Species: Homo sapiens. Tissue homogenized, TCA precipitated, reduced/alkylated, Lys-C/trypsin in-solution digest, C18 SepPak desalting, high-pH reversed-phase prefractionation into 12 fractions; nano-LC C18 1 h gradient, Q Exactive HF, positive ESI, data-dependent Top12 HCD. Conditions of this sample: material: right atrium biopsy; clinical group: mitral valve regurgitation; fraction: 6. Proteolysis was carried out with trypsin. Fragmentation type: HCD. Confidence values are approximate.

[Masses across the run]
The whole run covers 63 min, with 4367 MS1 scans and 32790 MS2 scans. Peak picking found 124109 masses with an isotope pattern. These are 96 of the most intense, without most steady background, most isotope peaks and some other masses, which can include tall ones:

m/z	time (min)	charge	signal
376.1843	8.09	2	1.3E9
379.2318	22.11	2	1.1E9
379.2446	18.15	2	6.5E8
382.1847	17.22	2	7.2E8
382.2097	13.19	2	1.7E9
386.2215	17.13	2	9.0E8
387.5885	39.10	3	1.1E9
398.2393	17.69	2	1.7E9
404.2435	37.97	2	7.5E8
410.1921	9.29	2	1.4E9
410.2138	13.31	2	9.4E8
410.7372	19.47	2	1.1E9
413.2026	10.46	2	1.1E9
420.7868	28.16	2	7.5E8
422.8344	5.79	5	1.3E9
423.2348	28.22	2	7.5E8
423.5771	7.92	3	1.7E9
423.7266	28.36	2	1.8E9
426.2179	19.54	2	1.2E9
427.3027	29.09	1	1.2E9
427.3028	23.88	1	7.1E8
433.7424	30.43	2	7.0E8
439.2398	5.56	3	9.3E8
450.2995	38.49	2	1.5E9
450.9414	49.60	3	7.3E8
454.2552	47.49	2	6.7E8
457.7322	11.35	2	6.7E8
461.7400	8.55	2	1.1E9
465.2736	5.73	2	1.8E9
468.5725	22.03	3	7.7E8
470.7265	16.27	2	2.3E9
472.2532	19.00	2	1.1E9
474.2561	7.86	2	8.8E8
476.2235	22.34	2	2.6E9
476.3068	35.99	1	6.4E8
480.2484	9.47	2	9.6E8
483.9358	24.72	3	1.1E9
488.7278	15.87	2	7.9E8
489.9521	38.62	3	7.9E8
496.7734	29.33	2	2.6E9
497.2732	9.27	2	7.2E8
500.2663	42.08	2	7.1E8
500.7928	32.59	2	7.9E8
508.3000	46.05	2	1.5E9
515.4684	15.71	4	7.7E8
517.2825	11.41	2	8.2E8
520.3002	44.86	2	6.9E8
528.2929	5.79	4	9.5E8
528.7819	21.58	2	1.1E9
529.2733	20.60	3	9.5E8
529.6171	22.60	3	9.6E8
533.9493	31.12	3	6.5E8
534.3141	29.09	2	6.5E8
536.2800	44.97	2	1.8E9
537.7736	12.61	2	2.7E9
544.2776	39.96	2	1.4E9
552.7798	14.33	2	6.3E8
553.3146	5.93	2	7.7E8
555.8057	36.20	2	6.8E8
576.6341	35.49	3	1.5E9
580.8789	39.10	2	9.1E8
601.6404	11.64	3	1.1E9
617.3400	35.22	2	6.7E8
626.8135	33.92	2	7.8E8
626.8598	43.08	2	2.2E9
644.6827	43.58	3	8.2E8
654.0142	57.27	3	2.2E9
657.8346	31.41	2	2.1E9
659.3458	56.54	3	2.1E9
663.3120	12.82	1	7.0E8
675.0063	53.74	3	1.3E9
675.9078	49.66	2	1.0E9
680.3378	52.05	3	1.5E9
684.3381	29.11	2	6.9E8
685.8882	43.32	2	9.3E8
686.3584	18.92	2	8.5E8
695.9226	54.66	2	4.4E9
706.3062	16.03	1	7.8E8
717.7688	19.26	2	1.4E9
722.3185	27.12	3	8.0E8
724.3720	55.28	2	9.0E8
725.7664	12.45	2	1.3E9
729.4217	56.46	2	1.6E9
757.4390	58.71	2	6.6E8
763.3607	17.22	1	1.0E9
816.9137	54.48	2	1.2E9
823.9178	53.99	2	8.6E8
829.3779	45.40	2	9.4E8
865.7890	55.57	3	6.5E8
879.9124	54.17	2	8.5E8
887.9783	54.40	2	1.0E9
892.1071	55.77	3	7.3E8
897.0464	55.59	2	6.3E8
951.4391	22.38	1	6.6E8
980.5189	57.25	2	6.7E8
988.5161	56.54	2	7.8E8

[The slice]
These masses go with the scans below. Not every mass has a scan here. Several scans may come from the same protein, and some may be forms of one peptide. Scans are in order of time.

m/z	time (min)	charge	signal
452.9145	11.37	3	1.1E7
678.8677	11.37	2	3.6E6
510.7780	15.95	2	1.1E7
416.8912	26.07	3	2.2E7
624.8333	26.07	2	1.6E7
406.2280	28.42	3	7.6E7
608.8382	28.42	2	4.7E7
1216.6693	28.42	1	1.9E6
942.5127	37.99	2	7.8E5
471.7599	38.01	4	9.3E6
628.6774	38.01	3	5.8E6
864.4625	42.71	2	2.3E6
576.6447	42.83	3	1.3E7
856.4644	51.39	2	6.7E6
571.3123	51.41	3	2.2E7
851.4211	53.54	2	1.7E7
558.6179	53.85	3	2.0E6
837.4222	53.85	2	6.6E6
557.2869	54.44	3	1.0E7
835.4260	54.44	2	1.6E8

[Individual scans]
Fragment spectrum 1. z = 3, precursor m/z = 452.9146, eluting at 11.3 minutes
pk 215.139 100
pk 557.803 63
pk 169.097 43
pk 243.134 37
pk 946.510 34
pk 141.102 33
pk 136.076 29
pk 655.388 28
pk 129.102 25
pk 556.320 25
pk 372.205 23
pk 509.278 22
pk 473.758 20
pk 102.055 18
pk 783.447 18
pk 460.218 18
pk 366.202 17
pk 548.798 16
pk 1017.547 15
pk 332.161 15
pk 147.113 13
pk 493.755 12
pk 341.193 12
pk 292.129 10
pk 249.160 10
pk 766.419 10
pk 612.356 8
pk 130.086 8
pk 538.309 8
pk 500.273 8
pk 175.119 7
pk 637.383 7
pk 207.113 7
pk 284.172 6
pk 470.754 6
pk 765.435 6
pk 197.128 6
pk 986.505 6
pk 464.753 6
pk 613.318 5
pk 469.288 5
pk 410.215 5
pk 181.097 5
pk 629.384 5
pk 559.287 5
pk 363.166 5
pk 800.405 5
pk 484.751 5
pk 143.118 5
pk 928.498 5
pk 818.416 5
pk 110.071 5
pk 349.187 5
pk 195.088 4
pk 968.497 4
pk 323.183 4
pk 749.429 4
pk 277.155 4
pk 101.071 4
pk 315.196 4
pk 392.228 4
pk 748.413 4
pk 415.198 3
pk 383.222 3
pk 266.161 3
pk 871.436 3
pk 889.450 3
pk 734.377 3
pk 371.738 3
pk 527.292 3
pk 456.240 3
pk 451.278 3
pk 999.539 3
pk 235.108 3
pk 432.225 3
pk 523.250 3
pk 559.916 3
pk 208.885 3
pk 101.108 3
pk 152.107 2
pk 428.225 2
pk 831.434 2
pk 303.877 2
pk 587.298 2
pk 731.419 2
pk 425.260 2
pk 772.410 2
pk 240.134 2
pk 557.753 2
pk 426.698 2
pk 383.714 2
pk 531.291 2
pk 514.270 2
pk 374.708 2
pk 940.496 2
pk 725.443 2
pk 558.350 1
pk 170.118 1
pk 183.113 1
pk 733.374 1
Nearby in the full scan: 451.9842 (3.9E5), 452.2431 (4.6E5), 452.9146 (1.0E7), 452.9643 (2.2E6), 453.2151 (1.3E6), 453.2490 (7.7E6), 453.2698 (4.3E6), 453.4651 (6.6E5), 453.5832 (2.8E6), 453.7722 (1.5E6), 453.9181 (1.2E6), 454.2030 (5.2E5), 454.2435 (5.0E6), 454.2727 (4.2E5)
Peaks accounted for:
imm Q	101.07
imm K	101.11
imm E	102.06
imm H	110.07
y1-H2O	129.10
y1-NH3	130.09
imm Y	136.08
int PA-CO	141.10
y1	147.11
int PA	169.10
int GH	195.09
int AY-CO	207.11
a2	215.14
int AY	235.11
b2	243.13
y2-H2O	266.16
y2	284.17
int YQ	292.13
y3-H2O	323.18
int PAY	332.16
y3	341.19
int AYQ	363.17
y10(3+)	372.21
y7-H2O(2+)	383.22
y7-NH3(2+)	383.71
y7(2+)	392.23
int SKGH	410.22
y4-H2O	451.28
int PAYQ	460.22
y8-H2O(2+)	464.75
y4	469.29
y8(2+)	473.76
y9-H2O(2+)	500.27
y9(2+)	509.28
y5-H2O	538.31
y10-H2O(2+)	548.80
y5	556.32
y10(2+)	557.80
int PAYQV	559.29
y11-H2O(2+)	613.32
y6-H2O	637.38
y6	655.39
y7-H2O	765.44
y7-NH3	766.42
y7	783.45
y8-H2O	928.50
y8	946.51
y9-H2O	999.54
y9	1017.55
Proposed peptide: LEPAYQVSKGHK, probability 99%

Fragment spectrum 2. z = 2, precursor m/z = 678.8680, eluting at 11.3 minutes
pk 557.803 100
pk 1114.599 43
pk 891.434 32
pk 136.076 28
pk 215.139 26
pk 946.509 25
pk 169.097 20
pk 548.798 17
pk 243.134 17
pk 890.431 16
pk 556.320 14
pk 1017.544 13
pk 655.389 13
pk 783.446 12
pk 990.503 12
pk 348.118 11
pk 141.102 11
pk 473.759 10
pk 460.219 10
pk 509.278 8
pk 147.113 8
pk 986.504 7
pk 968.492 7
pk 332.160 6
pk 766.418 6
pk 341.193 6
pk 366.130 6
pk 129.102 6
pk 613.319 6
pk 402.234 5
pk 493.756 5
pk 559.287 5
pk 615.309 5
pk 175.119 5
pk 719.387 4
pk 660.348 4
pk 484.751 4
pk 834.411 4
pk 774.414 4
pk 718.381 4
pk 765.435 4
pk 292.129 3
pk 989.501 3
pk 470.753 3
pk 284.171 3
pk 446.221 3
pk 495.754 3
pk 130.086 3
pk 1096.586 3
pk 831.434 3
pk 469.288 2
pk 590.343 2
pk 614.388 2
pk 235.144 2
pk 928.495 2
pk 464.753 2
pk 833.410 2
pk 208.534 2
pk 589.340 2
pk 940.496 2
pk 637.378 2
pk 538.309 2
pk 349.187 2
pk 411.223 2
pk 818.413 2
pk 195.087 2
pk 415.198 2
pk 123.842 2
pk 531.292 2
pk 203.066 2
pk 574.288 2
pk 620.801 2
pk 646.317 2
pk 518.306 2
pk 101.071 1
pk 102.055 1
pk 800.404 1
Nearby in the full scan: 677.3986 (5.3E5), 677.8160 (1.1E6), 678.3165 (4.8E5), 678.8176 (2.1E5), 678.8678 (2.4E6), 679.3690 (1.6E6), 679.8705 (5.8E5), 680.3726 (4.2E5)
Same neutral mass as scan 1, in a different charge state and at about the same time. Recurring here: that scan's y5, y6, y7, y8, y8(2+), y9, y9(2+) and y10(2+).
Peaks accounted for:
imm Q	101.07
imm E	102.06
y1-H2O	129.10
y1-NH3	130.09
imm Y	136.08
int PA-CO	141.10
y1	147.11
int PA	169.10
int GH	195.09
a2	215.14
b2	243.13
y2	284.17
int YQ	292.13
int PAY	332.16
y3	341.19
b4	411.22
int PAYQ	460.22
y8-H2O(2+)	464.75
y4	469.29
y8(2+)	473.76
y9(2+)	509.28
y5-H2O	538.31
y10-H2O(2+)	548.80
y5	556.32
y10(2+)	557.80
int PAYQV	559.29
b5	574.29
y11-H2O(2+)	613.32
y6-H2O	637.38
int PAYQVS	646.32
y6	655.39
y7-H2O	765.44
y7-NH3	766.42
y7	783.45
y8-H2O	928.50
y8	946.51
y9	1017.54
y10-H2O	1096.59
y10	1114.60
Proposed peptide: LEPAYQVSKGHK, probability 99%

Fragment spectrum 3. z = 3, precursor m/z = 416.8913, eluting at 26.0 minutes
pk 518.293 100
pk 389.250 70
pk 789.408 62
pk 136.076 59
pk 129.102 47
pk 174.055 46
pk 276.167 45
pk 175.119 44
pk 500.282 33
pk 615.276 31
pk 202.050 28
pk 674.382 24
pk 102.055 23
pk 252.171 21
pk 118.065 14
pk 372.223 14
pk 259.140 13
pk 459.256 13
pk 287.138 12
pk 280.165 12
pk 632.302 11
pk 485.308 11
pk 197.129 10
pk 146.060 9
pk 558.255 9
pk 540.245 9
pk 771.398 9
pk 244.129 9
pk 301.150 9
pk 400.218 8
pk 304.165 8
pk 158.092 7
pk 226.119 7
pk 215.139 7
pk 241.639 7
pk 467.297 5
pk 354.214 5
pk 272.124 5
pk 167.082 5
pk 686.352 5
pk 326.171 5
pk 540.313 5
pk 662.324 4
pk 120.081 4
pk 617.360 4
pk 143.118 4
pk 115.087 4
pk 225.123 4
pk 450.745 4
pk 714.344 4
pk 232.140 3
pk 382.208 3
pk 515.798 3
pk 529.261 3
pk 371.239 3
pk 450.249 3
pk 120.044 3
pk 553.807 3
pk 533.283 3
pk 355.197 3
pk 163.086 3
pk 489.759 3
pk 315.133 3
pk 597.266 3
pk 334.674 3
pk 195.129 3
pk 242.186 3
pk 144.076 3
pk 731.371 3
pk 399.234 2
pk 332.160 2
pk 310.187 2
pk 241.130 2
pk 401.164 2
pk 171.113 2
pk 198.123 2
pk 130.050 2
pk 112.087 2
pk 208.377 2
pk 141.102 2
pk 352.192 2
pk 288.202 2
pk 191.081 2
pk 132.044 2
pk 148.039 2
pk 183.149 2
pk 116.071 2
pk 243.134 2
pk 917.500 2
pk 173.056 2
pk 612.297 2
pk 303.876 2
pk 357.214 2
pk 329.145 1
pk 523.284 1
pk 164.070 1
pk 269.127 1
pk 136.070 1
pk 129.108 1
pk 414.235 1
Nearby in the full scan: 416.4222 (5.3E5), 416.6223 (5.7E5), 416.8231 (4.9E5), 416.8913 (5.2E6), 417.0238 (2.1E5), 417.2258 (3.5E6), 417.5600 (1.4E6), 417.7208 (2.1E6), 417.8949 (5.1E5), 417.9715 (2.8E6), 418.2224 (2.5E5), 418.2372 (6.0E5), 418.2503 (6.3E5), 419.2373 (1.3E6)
Peaks accounted for:
imm E	102.06
imm R-NH3	112.09
y1-NH3	158.09
int DG	173.06
y1	175.12
a1	191.08
y3(2+)	195.13
int LT-H2O	197.13
int LT	215.14
int EL-H2O	225.12
int LK	242.19
int EL	243.13
int KD	244.13
y2-NH3	259.14
int DGV	272.12
y2	276.17
int KDG	301.15
a2	304.17
b2	332.16
int LKD	357.21
y3-H2O	371.24
y3-NH3	372.22
y3	389.25
int KDGV	400.22
int DGVE	401.16
int LKDG	414.24
y8-H2O(2+)	450.25
y8-NH3(2+)	450.75
y8(2+)	459.26
y4-H2O	500.28
y9(2+)	515.80
y4	518.29
b9-NH3(2+)	529.26
b4-NH3	558.26
b5-NH3	615.28
y5	617.36
b5	632.30
y6	674.38
b6-NH3	714.34
b6	731.37
y7-H2O	771.40
y7	789.41
y8	917.50
Proposed peptide: W(diox)LKDGVELTR, probability 90%

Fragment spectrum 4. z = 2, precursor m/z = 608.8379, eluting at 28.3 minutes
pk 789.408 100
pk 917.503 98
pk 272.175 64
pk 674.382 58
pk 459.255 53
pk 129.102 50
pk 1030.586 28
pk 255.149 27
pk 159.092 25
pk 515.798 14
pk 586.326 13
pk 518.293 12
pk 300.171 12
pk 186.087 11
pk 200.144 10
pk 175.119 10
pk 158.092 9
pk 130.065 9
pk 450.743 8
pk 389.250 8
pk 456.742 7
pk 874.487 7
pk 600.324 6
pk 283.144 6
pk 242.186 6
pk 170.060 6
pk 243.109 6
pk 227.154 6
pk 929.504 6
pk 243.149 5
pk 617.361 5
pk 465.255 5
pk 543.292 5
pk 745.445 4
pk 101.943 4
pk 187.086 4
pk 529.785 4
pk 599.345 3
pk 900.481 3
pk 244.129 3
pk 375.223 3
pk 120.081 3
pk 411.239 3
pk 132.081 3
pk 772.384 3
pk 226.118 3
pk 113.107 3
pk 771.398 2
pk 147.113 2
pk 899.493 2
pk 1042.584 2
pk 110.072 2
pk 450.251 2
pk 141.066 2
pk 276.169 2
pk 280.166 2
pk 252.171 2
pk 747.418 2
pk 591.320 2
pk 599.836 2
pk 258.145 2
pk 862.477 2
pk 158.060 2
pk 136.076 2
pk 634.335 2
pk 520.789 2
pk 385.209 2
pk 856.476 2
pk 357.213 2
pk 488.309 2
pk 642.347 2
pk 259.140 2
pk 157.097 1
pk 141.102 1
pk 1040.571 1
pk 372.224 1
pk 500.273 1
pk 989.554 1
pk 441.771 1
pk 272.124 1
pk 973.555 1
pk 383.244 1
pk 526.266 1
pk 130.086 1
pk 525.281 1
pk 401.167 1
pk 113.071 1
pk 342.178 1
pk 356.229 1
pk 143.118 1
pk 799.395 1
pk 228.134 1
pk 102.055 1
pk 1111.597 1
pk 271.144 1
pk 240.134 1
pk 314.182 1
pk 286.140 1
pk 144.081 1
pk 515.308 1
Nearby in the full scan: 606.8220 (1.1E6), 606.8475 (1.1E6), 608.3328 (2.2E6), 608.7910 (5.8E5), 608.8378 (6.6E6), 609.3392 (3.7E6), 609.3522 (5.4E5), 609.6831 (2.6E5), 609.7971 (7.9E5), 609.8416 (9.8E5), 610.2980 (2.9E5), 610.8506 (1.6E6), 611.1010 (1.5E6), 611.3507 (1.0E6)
Against scan 3, the neutral mass is about 31.99 Da lighter. Shared peaks include that scan's y3, y4, y5, y6, y7, y8, y8(2+) and y9(2+). Moved by the same mass: scan 3's b2 to 300.17.
Peaks accounted for:
imm E	102.06
int GV-CO	129.10
int GV	157.10
y1-NH3	158.09
imm W	159.09
y1	175.12
int LK	242.19
int KD	244.13
y2-NH3	259.14
int DGV	272.12
a2	272.18
y2	276.17
int GVE	286.14
b2	300.17
int LKD	357.21
y3-NH3	372.22
y3	389.25
int DGVE	401.17
b3-NH3	411.24
y8-H2O(2+)	450.25
y8-NH3(2+)	450.74
y8(2+)	459.26
y9(2+)	515.80
y4	518.29
b4-H2O	525.28
b4-NH3	526.27
b4	543.29
y5-H2O	599.35
p-H2O(2+)	599.84
y5	617.36
y6	674.38
y7-H2O	771.40
y7-NH3	772.38
y7	789.41
y8-H2O	899.49
y8-NH3	900.48
y8	917.50
y9	1030.59
Proposed peptide: WLKDGVELTR, probability 99%

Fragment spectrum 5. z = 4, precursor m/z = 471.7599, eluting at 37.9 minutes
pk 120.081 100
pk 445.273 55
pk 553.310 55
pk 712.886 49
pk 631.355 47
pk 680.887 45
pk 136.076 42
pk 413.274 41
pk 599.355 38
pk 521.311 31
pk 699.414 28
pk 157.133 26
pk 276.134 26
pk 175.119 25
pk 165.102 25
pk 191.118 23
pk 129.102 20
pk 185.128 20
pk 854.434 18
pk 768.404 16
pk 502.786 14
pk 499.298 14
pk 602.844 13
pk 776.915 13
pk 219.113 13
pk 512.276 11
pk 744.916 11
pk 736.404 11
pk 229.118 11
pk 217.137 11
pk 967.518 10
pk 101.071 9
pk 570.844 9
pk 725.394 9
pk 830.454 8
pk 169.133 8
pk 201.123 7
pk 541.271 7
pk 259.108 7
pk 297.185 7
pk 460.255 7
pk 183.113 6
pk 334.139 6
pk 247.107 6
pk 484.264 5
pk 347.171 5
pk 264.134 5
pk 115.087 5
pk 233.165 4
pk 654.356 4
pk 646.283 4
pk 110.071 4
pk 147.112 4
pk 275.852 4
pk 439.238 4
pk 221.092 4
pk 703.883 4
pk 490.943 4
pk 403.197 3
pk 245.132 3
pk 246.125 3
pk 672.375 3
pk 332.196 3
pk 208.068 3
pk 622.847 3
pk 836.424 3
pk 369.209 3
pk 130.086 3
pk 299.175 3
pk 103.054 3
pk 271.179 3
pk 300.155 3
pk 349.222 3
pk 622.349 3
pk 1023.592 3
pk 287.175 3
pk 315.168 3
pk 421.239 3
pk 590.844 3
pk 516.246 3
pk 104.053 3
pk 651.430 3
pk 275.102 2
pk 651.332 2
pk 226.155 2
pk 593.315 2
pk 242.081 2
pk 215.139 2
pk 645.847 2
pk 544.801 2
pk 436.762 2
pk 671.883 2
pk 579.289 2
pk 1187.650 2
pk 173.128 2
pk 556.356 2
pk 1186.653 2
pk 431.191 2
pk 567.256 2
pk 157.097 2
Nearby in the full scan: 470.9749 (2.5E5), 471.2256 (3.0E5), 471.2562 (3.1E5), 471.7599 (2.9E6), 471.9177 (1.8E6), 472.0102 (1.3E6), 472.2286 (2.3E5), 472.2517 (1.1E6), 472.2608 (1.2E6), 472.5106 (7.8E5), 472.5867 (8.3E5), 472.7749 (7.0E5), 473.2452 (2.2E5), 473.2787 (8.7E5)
Peaks accounted for:
imm Q	101.07
imm M	104.05
imm F	120.08
int GV-CO	129.10
imm Y	136.08
int GV	157.10
a2	157.13
int VT-CO	173.13
y1	175.12
int VT-H2O	183.11
b2	185.13
int AF-CO	191.12
int VT	201.12
int AF	219.11
int YG	221.09
int FQ	276.13
y7(3+)	297.19
b3	332.20
int AFQ	347.17
y9(3+)	369.21
y7-CH4SO(2+)	413.27
y11(3+)	421.24
y7-NH3(2+)	436.76
y7(2+)	445.27
b4	460.26
y8(2+)	502.79
y9-CH4SO(2+)	521.31
y9-NH3(2+)	544.80
y9(2+)	553.31
y5-CH4SO	556.36
y10-CH4SO(2+)	570.84
y11-CH4SO(2+)	599.36
y10(2+)	602.84
y11-H2O(2+)	622.35
y11-NH3(2+)	622.85
y11(2+)	631.36
y12-CH4SO(2+)	680.89
y12-H2O(2+)	703.88
y12(2+)	712.89
y13-CH4SO(2+)	744.92
y13-NH3(2+)	768.40
y13(2+)	776.92
y10-NH3	1187.65
Proposed peptide: IAFQYGVTDLRGM(ox)LKR, probability 99%
Apparently also in the isolation window: LDAFIEALHQEK (3+, m/z 471.92): y1 147.11, b2 229.12, b3 300.16, y4 541.27, y5 654.36, y6 725.39, y7 854.43, y8 967.52

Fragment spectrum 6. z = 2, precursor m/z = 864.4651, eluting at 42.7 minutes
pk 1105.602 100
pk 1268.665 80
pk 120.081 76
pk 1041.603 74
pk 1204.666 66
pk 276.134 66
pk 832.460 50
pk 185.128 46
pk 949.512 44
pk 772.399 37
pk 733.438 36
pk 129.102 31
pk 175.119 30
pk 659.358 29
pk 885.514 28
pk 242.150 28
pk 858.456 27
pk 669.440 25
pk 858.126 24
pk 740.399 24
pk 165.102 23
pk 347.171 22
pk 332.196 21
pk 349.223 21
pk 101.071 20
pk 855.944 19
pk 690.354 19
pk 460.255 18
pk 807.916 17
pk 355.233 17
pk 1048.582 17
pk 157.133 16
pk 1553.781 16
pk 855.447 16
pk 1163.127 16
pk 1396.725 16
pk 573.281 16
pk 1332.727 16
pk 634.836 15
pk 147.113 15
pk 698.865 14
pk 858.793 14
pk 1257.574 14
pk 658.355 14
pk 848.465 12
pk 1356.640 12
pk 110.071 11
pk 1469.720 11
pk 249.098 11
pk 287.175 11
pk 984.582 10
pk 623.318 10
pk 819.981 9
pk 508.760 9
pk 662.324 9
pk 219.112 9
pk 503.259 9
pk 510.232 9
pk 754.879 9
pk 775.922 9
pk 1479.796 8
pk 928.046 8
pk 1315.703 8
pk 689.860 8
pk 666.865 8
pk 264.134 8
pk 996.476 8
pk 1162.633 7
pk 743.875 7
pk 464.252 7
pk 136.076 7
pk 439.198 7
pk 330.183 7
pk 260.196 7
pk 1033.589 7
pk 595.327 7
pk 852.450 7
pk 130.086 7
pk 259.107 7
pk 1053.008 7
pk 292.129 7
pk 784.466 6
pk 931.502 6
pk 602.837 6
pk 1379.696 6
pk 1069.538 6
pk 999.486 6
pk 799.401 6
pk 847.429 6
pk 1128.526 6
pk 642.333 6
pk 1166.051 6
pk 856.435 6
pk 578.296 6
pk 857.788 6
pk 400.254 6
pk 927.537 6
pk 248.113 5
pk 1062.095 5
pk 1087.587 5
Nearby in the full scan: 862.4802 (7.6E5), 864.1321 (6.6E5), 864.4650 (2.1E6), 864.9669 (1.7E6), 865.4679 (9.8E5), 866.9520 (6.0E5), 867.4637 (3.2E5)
Compared with scan 5, the neutral mass is about 156.09 Da lighter. The peaks in common include scan 5's b2, b3 and b4. Moved by the same mass, divided by the ion's charge: that scan's y12(2+) to 634.84 (y11(2+) here), y13(2+) to 698.87 (y12(2+) here).
Peaks accounted for:
imm Q	101.07
imm F	120.08
y1-H2O	129.10
y1-NH3	130.09
imm Y	136.08
y1	147.11
a2	157.13
b2	185.13
int AF	219.11
y2	260.20
int QY-CO	264.13
int FQ	276.13
int QY	292.13
b3	332.20
int AFQ	347.17
y4-CH4SO	400.25
int FQY	439.20
b4	460.26
y4	464.25
int AFQY	510.23
a5	595.33
y11-CH4SO(2+)	602.84
b5	623.32
y11(2+)	634.84
b6-H2O	662.32
y12-CH4SO(2+)	666.87
y6-CH4SO	669.44
y12-H2O(2+)	689.86
y12-NH3(2+)	690.35
y12(2+)	698.87
y6	733.44
y13-CH4SO(2+)	740.40
y13(2+)	772.40
y14-CH4SO(2+)	775.92
y7-CH4SO	784.47
y14-NH3(2+)	799.40
y14(2+)	807.92
p-CH4SO(2+)	832.46
y7	848.47
p-H2O(2+)	855.45
p-NH3(2+)	855.94
y8-CH4SO	885.51
y8-H2O	931.50
y8	949.51
y9-CH4SO	984.58
y10-CH4SO	1041.60
y9	1048.58
y10-H2O	1087.59
y10	1105.60
y11-CH4SO	1204.67
y11	1268.67
y12-CH4SO	1332.73
y12-NH3	1379.70
y12	1396.73
y13-CH4SO	1479.80
Proposed peptide: IAFQYGVTDLRGM(ox)LK, probability 99%
Apparently also in the isolation window: IQLVEEELDRAQER (2+, m/z 864.45): y1 175.12, b2 242.15, b3 355.23, y4 503.26, y5 659.36, b9 1069.54, b13 1553.78

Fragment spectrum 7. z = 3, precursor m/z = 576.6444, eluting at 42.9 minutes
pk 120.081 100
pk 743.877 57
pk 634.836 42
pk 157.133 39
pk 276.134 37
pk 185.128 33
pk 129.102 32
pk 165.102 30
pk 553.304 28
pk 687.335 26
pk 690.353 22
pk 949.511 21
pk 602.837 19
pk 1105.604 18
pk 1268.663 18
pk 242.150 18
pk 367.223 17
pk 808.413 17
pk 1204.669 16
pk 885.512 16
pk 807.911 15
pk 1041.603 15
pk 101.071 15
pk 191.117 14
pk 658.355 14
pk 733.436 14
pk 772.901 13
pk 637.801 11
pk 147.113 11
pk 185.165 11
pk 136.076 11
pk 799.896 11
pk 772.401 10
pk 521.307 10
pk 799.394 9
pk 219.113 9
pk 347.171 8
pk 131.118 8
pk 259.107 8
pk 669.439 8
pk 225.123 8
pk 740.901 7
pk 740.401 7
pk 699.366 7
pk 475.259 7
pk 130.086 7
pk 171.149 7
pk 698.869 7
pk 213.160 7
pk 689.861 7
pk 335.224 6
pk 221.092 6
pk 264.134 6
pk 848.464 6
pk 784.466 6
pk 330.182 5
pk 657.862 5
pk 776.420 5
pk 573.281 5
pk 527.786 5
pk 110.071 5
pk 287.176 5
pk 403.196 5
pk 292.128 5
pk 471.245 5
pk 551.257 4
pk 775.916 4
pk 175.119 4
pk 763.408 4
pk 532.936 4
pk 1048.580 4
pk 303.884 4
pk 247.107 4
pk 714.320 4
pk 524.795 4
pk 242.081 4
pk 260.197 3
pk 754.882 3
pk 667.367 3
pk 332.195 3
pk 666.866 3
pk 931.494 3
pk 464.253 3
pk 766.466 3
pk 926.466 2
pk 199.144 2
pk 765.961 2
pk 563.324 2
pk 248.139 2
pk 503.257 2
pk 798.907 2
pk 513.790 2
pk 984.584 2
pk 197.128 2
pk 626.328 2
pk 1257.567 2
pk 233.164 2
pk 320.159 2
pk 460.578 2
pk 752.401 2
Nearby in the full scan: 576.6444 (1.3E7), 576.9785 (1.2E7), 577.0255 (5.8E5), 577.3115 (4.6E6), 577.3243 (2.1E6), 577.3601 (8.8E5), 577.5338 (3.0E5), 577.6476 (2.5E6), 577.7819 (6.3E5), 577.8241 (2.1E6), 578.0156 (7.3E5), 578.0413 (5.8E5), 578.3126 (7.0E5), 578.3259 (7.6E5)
The same neutral mass as scan 6, in a different charge state and at about the same time. The peaks in common include scan 6's y8, y9, y10, y11, y11(2+), y12(2+), y13(2+) and y14(2+).
Peaks accounted for:
imm Q	101.07
imm F	120.08
y1-H2O	129.10
y1-NH3	130.09
imm Y	136.08
y1	147.11
a2	157.13
b2	185.13
int AF-CO	191.12
int AF	219.11
int YG	221.09
int FQ-CO	248.14
y2	260.20
int QY-CO	264.13
int FQ	276.13
int QY	292.13
int YGV	320.16
b3	332.20
y6-CH4SO(2+)	335.22
int AFQ	347.17
y6(2+)	367.22
y4	464.25
y8(2+)	475.26
y10-CH4SO(2+)	521.31
y9(2+)	524.80
y10(2+)	553.30
y11-CH4SO(2+)	602.84
y11-NH3(2+)	626.33
y11(2+)	634.84
y12-CH4SO(2+)	666.87
y12-CH4SO(2+) iso1	667.37
y6-CH4SO	669.44
y12-H2O(2+)	689.86
y12-NH3(2+)	690.35
y12(2+)	698.87
y12(2+) iso1	699.37
y6	733.44
y13-CH4SO(2+)	740.40
y13-CH4SO(2+) iso1	740.90
y13(2+)	772.40
y13(2+) iso1	772.90
y14-CH4SO(2+)	775.92
y14-CH4SO(2+) iso1	776.42
y7-CH4SO	784.47
y14-H2O(2+)	798.91
y14(2+)	807.91
y14(2+) iso1	808.41
y7	848.46
y8-CH4SO	885.51
y8-H2O	931.49
y8	949.51
y9-CH4SO	984.58
y10-CH4SO	1041.60
y9	1048.58
y10	1105.60
y11-CH4SO	1204.67
y11	1268.66
Proposed peptide: IAFQYGVTDLRGM(ox)LK, probability 99%

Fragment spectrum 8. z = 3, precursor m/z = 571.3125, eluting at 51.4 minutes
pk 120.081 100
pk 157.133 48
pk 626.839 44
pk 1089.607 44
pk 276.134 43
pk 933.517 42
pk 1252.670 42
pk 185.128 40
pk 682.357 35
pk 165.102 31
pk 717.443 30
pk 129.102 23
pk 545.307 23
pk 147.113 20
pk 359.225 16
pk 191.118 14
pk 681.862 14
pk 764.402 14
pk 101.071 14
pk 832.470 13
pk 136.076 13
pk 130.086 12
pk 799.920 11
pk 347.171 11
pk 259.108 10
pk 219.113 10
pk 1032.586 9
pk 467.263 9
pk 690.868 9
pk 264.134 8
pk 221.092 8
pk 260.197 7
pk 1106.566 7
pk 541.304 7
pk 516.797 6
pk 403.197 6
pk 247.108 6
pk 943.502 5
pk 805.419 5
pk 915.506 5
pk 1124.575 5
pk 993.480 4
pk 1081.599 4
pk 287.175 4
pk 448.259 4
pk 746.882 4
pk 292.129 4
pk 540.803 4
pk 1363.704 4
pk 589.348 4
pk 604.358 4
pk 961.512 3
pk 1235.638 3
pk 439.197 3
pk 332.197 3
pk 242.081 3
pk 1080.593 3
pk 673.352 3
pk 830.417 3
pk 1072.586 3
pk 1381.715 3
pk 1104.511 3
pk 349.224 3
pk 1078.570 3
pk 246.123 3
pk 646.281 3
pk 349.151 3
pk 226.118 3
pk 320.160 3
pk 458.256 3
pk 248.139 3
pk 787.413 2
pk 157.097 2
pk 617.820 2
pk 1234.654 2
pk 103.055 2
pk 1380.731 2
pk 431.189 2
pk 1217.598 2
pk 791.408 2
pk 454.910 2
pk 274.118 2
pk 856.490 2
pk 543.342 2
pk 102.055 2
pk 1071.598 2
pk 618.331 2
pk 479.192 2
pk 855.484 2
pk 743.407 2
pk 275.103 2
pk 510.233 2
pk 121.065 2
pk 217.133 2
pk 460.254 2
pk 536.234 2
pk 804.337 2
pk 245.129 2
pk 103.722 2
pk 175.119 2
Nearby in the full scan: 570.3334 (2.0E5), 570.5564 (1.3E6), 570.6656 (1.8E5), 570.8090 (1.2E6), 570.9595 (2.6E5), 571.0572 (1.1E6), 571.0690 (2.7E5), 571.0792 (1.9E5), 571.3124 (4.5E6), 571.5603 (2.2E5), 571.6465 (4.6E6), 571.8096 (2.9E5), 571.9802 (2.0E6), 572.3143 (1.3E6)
Against scan 7, this peptide measures about 16.00 Da lighter. Recurring here: that scan's b2, b3, y1 and y2. Shifted by that mass, divided by the ion's charge: that scan's y4 to 448.26, y6 to 717.44, y6(2+) to 359.23, y7 to 832.47, y8 to 933.52.
Peaks accounted for:
imm Q	101.07
imm F	120.08
y1-H2O	129.10
y1-NH3	130.09
imm Y	136.08
y1	147.11
int GV	157.10
a2	157.13
b2	185.13
int AF-CO	191.12
int AF	219.11
int YG	221.09
int FQ-CO	248.14
y2	260.20
int QY-CO	264.13
int FQ	276.13
int QY	292.13
int YGV	320.16
b3	332.20
int AFQ	347.17
int QYG	349.15
y6(2+)	359.23
int FQY	439.20
y4	448.26
y8-H2O(2+)	458.26
b4	460.25
y8(2+)	467.26
int AFQY	510.23
y9(2+)	516.80
y10(2+)	545.31
y5	604.36
y11-NH3(2+)	618.33
y11(2+)	626.84
y12-H2O(2+)	681.86
y12-NH3(2+)	682.36
y12(2+)	690.87
y6	717.44
y13(2+)	764.40
y14-NH3(2+)	791.41
y14(2+)	799.92
y7	832.47
y8-H2O	915.51
y8	933.52
y9	1032.59
y10-H2O	1071.60
y10-NH3	1072.59
y10	1089.61
y11-H2O	1234.65
y11-NH3	1235.64
y11	1252.67
y12-NH3	1363.70
y12	1380.73
Proposed peptide: IAFQYGVTDLRGMLK, probability 99%

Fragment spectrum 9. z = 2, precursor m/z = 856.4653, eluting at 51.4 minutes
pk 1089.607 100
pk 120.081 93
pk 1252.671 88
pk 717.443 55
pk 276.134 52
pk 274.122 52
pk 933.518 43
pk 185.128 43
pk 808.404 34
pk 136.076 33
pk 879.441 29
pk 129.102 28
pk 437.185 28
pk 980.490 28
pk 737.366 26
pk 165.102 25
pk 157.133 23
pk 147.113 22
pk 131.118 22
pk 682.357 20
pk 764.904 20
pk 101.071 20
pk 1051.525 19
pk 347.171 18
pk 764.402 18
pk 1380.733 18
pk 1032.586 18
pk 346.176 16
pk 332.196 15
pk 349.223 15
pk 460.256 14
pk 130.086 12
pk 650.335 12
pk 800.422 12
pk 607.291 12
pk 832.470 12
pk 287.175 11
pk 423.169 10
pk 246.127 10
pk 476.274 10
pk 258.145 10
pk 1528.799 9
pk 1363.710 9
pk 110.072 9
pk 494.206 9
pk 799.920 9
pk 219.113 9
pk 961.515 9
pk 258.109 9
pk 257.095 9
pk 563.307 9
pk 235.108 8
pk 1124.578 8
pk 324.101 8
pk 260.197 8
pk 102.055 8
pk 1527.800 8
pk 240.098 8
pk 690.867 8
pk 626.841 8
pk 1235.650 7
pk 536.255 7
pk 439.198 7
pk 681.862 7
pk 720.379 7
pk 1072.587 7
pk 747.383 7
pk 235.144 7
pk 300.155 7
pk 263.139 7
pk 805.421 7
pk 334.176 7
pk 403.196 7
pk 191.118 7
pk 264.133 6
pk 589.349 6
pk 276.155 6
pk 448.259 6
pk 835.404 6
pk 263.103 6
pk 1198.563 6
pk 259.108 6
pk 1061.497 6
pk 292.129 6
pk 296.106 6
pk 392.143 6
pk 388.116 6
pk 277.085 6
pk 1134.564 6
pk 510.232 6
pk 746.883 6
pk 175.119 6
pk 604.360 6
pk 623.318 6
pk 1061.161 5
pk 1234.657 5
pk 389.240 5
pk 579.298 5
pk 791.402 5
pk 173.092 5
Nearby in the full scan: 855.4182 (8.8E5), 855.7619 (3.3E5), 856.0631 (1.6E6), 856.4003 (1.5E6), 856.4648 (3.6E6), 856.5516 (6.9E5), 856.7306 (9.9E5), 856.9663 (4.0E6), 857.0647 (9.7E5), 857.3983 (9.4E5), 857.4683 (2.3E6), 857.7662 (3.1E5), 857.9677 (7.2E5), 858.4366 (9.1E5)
Same neutral mass as scan 8, at another charge and at about the same time. Recurring here: that scan's y9, y10, y11, y11(2+), y12, y12(2+), y13(2+) and y14(2+).
Peaks accounted for:
imm Q	101.07
imm F	120.08
y1-H2O	129.10
y1-NH3	130.09
imm Y	136.08
y1	147.11
a2	157.13
b2	185.13
int AF-CO	191.12
int AF	219.11
int GVT	258.15
y2	260.20
int QY-CO	264.13
int FQ	276.13
int QY	292.13
b3	332.20
int AFQ	347.17
int FQY	439.20
y4	448.26
b4	460.26
int AFQY	510.23
y5	604.36
b5	623.32
y11(2+)	626.84
y12-H2O(2+)	681.86
y12-NH3(2+)	682.36
y12(2+)	690.87
y6	717.44
y13(2+)	764.40
y13(2+) iso1	764.90
y14-NH3(2+)	791.40
y14(2+)	799.92
y14(2+) iso1	800.42
y7	832.47
y8	933.52
y9	1032.59
y10-NH3	1072.59
y10	1089.61
y11-H2O	1234.66
y11-NH3	1235.65
y11	1252.67
y12-NH3	1363.71
y12	1380.73
y13	1527.80
y13 iso1	1528.80
Proposed peptide: IAFQYGVTDLRGMLK, probability 99%

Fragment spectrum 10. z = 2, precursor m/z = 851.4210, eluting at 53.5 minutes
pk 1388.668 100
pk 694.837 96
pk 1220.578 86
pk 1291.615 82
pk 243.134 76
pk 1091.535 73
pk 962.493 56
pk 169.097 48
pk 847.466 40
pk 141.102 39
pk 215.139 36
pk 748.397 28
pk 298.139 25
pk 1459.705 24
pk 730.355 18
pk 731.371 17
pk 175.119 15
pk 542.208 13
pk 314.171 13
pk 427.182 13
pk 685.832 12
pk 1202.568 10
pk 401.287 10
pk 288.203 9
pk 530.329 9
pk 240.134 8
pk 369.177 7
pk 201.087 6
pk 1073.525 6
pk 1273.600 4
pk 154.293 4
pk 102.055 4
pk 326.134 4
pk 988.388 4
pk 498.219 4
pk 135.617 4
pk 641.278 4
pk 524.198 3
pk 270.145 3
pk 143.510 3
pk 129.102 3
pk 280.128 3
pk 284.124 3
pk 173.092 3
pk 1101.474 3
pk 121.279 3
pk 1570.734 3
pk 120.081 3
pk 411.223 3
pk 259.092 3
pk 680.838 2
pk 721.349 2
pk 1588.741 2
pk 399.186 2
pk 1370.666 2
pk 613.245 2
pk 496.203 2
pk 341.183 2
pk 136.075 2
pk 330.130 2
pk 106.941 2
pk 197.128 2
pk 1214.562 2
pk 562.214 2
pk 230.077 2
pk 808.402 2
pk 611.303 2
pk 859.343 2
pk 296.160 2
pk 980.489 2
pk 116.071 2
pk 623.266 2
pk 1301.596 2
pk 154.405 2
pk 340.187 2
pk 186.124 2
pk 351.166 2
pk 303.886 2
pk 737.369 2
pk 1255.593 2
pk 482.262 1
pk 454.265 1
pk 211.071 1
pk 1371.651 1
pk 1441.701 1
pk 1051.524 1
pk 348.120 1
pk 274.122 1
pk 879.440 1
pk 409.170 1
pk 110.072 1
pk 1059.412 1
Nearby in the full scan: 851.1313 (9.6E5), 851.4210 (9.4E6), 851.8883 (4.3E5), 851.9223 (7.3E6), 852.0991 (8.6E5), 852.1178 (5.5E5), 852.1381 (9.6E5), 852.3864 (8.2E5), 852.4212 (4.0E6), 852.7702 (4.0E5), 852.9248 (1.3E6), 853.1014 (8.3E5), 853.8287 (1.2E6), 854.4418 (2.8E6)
Peaks accounted for:
imm E	102.06
int AP-CO	141.10
int AP	169.10
int EA-CO	173.09
y1	175.12
int EA	201.09
a2	215.14
int APA	240.13
b2	243.13
int EE	259.09
int EAP-H2O	280.13
y2	288.20
b3-H2O	296.16
int EAP	298.14
b3	314.17
int AEE	330.13
int W(diox)E	348.12
int EAPA	369.18
y3	401.29
b4	411.22
int PAEE	427.18
a5	454.27
b5	482.26
y4	530.33
int PAEED	542.21
int EDVW(diox)	562.21
b6	611.30
int PAEEDV	641.28
y11-H2O(2+)	685.83
y11(2+)	694.84
y12-H2O(2+)	721.35
y12(2+)	730.36
y5-NH3	731.37
y5	748.40
y6	847.47
y7	962.49
y8-H2O	1073.53
y8	1091.54
y9-H2O	1202.57
y9	1220.58
y10-H2O	1273.60
y10	1291.62
y11-H2O	1370.67
y11-NH3	1371.65
y11	1388.67
y12-H2O	1441.70
y12	1459.71
y13-H2O	1570.73
y13	1588.74
Proposed peptide: LEAPAEEDVW(diox)EILR, probability 90%

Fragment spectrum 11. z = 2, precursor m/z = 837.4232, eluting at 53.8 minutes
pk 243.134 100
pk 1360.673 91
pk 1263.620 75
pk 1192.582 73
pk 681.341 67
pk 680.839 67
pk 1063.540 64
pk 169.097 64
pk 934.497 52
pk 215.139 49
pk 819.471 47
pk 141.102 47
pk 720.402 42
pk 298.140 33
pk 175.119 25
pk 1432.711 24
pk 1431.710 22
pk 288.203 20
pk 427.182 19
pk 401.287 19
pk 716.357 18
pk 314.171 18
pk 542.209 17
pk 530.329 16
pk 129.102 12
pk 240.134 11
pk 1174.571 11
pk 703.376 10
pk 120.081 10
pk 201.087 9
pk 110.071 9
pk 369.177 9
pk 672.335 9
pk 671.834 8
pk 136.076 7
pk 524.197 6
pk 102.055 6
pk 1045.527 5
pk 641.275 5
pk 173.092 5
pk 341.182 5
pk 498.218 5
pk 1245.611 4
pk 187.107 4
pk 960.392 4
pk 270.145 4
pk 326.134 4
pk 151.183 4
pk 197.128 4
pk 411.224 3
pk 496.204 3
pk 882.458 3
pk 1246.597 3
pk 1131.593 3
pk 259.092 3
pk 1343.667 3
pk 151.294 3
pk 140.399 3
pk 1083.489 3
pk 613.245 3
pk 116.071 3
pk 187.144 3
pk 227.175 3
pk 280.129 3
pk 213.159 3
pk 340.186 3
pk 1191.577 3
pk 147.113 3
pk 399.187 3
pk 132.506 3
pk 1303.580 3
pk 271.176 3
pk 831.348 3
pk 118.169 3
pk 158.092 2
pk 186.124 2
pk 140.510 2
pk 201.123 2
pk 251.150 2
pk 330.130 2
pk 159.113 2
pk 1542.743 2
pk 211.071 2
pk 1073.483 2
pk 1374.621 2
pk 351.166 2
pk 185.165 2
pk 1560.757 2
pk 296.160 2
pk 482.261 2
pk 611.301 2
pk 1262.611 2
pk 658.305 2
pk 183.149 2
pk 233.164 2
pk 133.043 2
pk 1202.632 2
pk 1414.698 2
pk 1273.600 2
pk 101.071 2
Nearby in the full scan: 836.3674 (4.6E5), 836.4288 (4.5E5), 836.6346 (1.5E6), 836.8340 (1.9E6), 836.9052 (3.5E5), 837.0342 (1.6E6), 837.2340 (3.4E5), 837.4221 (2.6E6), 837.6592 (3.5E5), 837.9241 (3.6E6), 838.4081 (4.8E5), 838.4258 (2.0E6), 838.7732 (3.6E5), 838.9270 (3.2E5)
Against scan 10, this peptide measures about 28.00 Da lighter. Recurring here: scan 10's b3, b4, b5, b6, y1, y2, y3 and y4. Shifted by that mass: that scan's y5 to 720.40, y6 to 819.47, y7 to 934.50, y8 to 1063.54, y9 to 1192.58.
Peaks accounted for:
imm E	102.06
int AP-CO	141.10
y1-NH3	158.09
int AP	169.10
int EA-CO	173.09
y1	175.12
int EA	201.09
a2	215.14
int IL	227.18
int APA	240.13
b2	243.13
int EE	259.09
y2-NH3	271.18
int EAP-H2O	280.13
y2	288.20
b3-H2O	296.16
int EAP	298.14
b3	314.17
int AEE	330.13
int EAPA	369.18
y3	401.29
b4	411.22
int PAEE	427.18
b5	482.26
y4	530.33
int PAEED	542.21
b6	611.30
int PAEEDV	641.28
y11-H2O(2+)	671.83
y11-H2O(2+) iso1	672.34
y11(2+)	680.84
y11(2+) iso1	681.34
y5-NH3	703.38
y12(2+)	716.36
y5	720.40
y6	819.47
y7	934.50
y8-H2O	1045.53
y8	1063.54
y9-H2O	1174.57
y9	1192.58
y10-H2O	1245.61
y10-NH3	1246.60
y10	1263.62
y11	1360.67
y12	1431.71
y12 iso1	1432.71
y13-H2O	1542.74
y13	1560.76
Proposed peptide: LEAPAEEDVW(kyn)EILR, probability 90%

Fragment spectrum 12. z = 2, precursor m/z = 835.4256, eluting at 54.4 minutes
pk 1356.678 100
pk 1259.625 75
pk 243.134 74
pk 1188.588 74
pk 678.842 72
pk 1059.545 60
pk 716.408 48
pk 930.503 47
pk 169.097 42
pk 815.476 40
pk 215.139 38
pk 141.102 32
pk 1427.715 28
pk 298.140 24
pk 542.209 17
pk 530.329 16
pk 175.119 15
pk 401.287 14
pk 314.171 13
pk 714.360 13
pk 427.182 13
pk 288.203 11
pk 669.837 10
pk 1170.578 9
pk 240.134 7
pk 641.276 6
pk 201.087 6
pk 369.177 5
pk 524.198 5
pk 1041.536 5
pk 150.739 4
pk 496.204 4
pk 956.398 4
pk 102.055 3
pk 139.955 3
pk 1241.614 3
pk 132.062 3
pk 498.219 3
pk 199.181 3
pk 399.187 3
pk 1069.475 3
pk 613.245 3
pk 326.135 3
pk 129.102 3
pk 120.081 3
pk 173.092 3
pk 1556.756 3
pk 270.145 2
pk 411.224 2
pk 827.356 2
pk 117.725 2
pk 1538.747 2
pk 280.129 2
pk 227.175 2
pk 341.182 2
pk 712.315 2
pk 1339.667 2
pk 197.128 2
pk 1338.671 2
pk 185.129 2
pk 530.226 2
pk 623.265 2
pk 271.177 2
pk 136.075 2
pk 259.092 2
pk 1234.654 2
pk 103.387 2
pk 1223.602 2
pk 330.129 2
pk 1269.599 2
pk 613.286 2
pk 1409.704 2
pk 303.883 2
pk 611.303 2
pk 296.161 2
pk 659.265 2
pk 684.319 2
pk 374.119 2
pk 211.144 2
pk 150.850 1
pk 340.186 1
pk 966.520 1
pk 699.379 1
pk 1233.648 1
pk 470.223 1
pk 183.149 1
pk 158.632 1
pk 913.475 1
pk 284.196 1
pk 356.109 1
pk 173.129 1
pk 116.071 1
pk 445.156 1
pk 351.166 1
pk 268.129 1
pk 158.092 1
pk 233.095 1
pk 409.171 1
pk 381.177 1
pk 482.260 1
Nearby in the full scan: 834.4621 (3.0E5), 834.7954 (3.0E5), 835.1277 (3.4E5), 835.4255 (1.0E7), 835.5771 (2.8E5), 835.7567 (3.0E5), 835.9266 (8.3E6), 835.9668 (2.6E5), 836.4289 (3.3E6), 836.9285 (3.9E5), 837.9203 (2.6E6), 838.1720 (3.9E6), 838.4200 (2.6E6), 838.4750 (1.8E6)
Against scan 11, this peptide measures about 4.00 Da lighter. The peaks in common include scan 11's b3, b4, b5, b6, y1, y2, y3 and y4. Shifted by that mass: that scan's y5 to 716.41, y6 to 815.48, y7 to 930.50, y8 to 1059.55, y9 to 1188.59.
Peaks accounted for:
imm E	102.06
int AP-CO	141.10
y1-NH3	158.09
int AP	169.10
int EA-CO	173.09
y1	175.12
int IL-CO	199.18
int EA	201.09
a2	215.14
int IL	227.18
int APA	240.13
b2	243.13
int EE	259.09
y2-NH3	271.18
int EAP-H2O	280.13
y2	288.20
b3-H2O	296.16
int EAP	298.14
b3	314.17
int AEE	330.13
int EED-H2O	356.11
int EAPA	369.18
int EED	374.12
y3	401.29
b4	411.22
int PAEE	427.18
int AEED	445.16
b5	482.26
int EDVW	530.23
y4	530.33
int PAEED	542.21
b6	611.30
int PAEEDV	641.28
y11-H2O(2+)	669.84
y11(2+)	678.84
y5-NH3	699.38
y12(2+)	714.36
y5	716.41
y6	815.48
y7-NH3	913.48
y7	930.50
y8-H2O	1041.54
y8	1059.55
y9-H2O	1170.58
y9	1188.59
y10-H2O	1241.61
y10	1259.63
y11-H2O	1338.67
y11-H2O iso1	1339.67
y11	1356.68
y12-H2O	1409.70
y12	1427.72
y13-H2O	1538.75
y13	1556.76
Proposed peptide: LEAPAEEDVWEILR, probability 99%

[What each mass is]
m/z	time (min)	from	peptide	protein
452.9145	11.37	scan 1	LEPAYQVSKGHK	MYBPC3
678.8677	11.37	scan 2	LEPAYQVSKGHK	MYBPC3
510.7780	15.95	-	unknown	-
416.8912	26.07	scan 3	W(diox)LKDGVELTR	MYBPC3
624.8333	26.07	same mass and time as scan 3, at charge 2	W(diox)LKDGVELTR	MYBPC3
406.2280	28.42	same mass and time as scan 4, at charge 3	WLKDGVELTR	MYBPC3
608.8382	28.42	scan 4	WLKDGVELTR	MYBPC3
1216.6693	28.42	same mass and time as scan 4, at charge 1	WLKDGVELTR	MYBPC3
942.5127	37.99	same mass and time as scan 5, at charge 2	IAFQYGVTDLRGM(ox)LKR	MYBPC3
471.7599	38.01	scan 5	IAFQYGVTDLRGM(ox)LKR	MYBPC3
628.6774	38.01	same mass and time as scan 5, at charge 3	IAFQYGVTDLRGM(ox)LKR	MYBPC3
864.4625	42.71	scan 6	IAFQYGVTDLRGM(ox)LK	MYBPC3
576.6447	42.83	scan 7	IAFQYGVTDLRGM(ox)LK	MYBPC3
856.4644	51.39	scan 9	IAFQYGVTDLRGMLK	MYBPC3
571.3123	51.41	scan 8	IAFQYGVTDLRGMLK	MYBPC3
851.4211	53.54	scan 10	LEAPAEEDVW(diox)EILR	MYBPC3
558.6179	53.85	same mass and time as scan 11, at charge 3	LEAPAEEDVW(kyn)EILR	MYBPC3
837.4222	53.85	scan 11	LEAPAEEDVW(kyn)EILR	MYBPC3
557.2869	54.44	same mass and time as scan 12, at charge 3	LEAPAEEDVWEILR	MYBPC3
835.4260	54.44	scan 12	LEAPAEEDVWEILR	MYBPC3

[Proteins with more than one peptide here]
- Scans 1, 2, 3, 4, 5, 6, 7, 8, 9, 10, 11 and 12: 5 peptides of Myosin-binding protein C, cardiac-type (MYBPC3, Q14896). These scans cover residues 313-326, 336-351, 369-380 and 486-495 of its 1274 residues.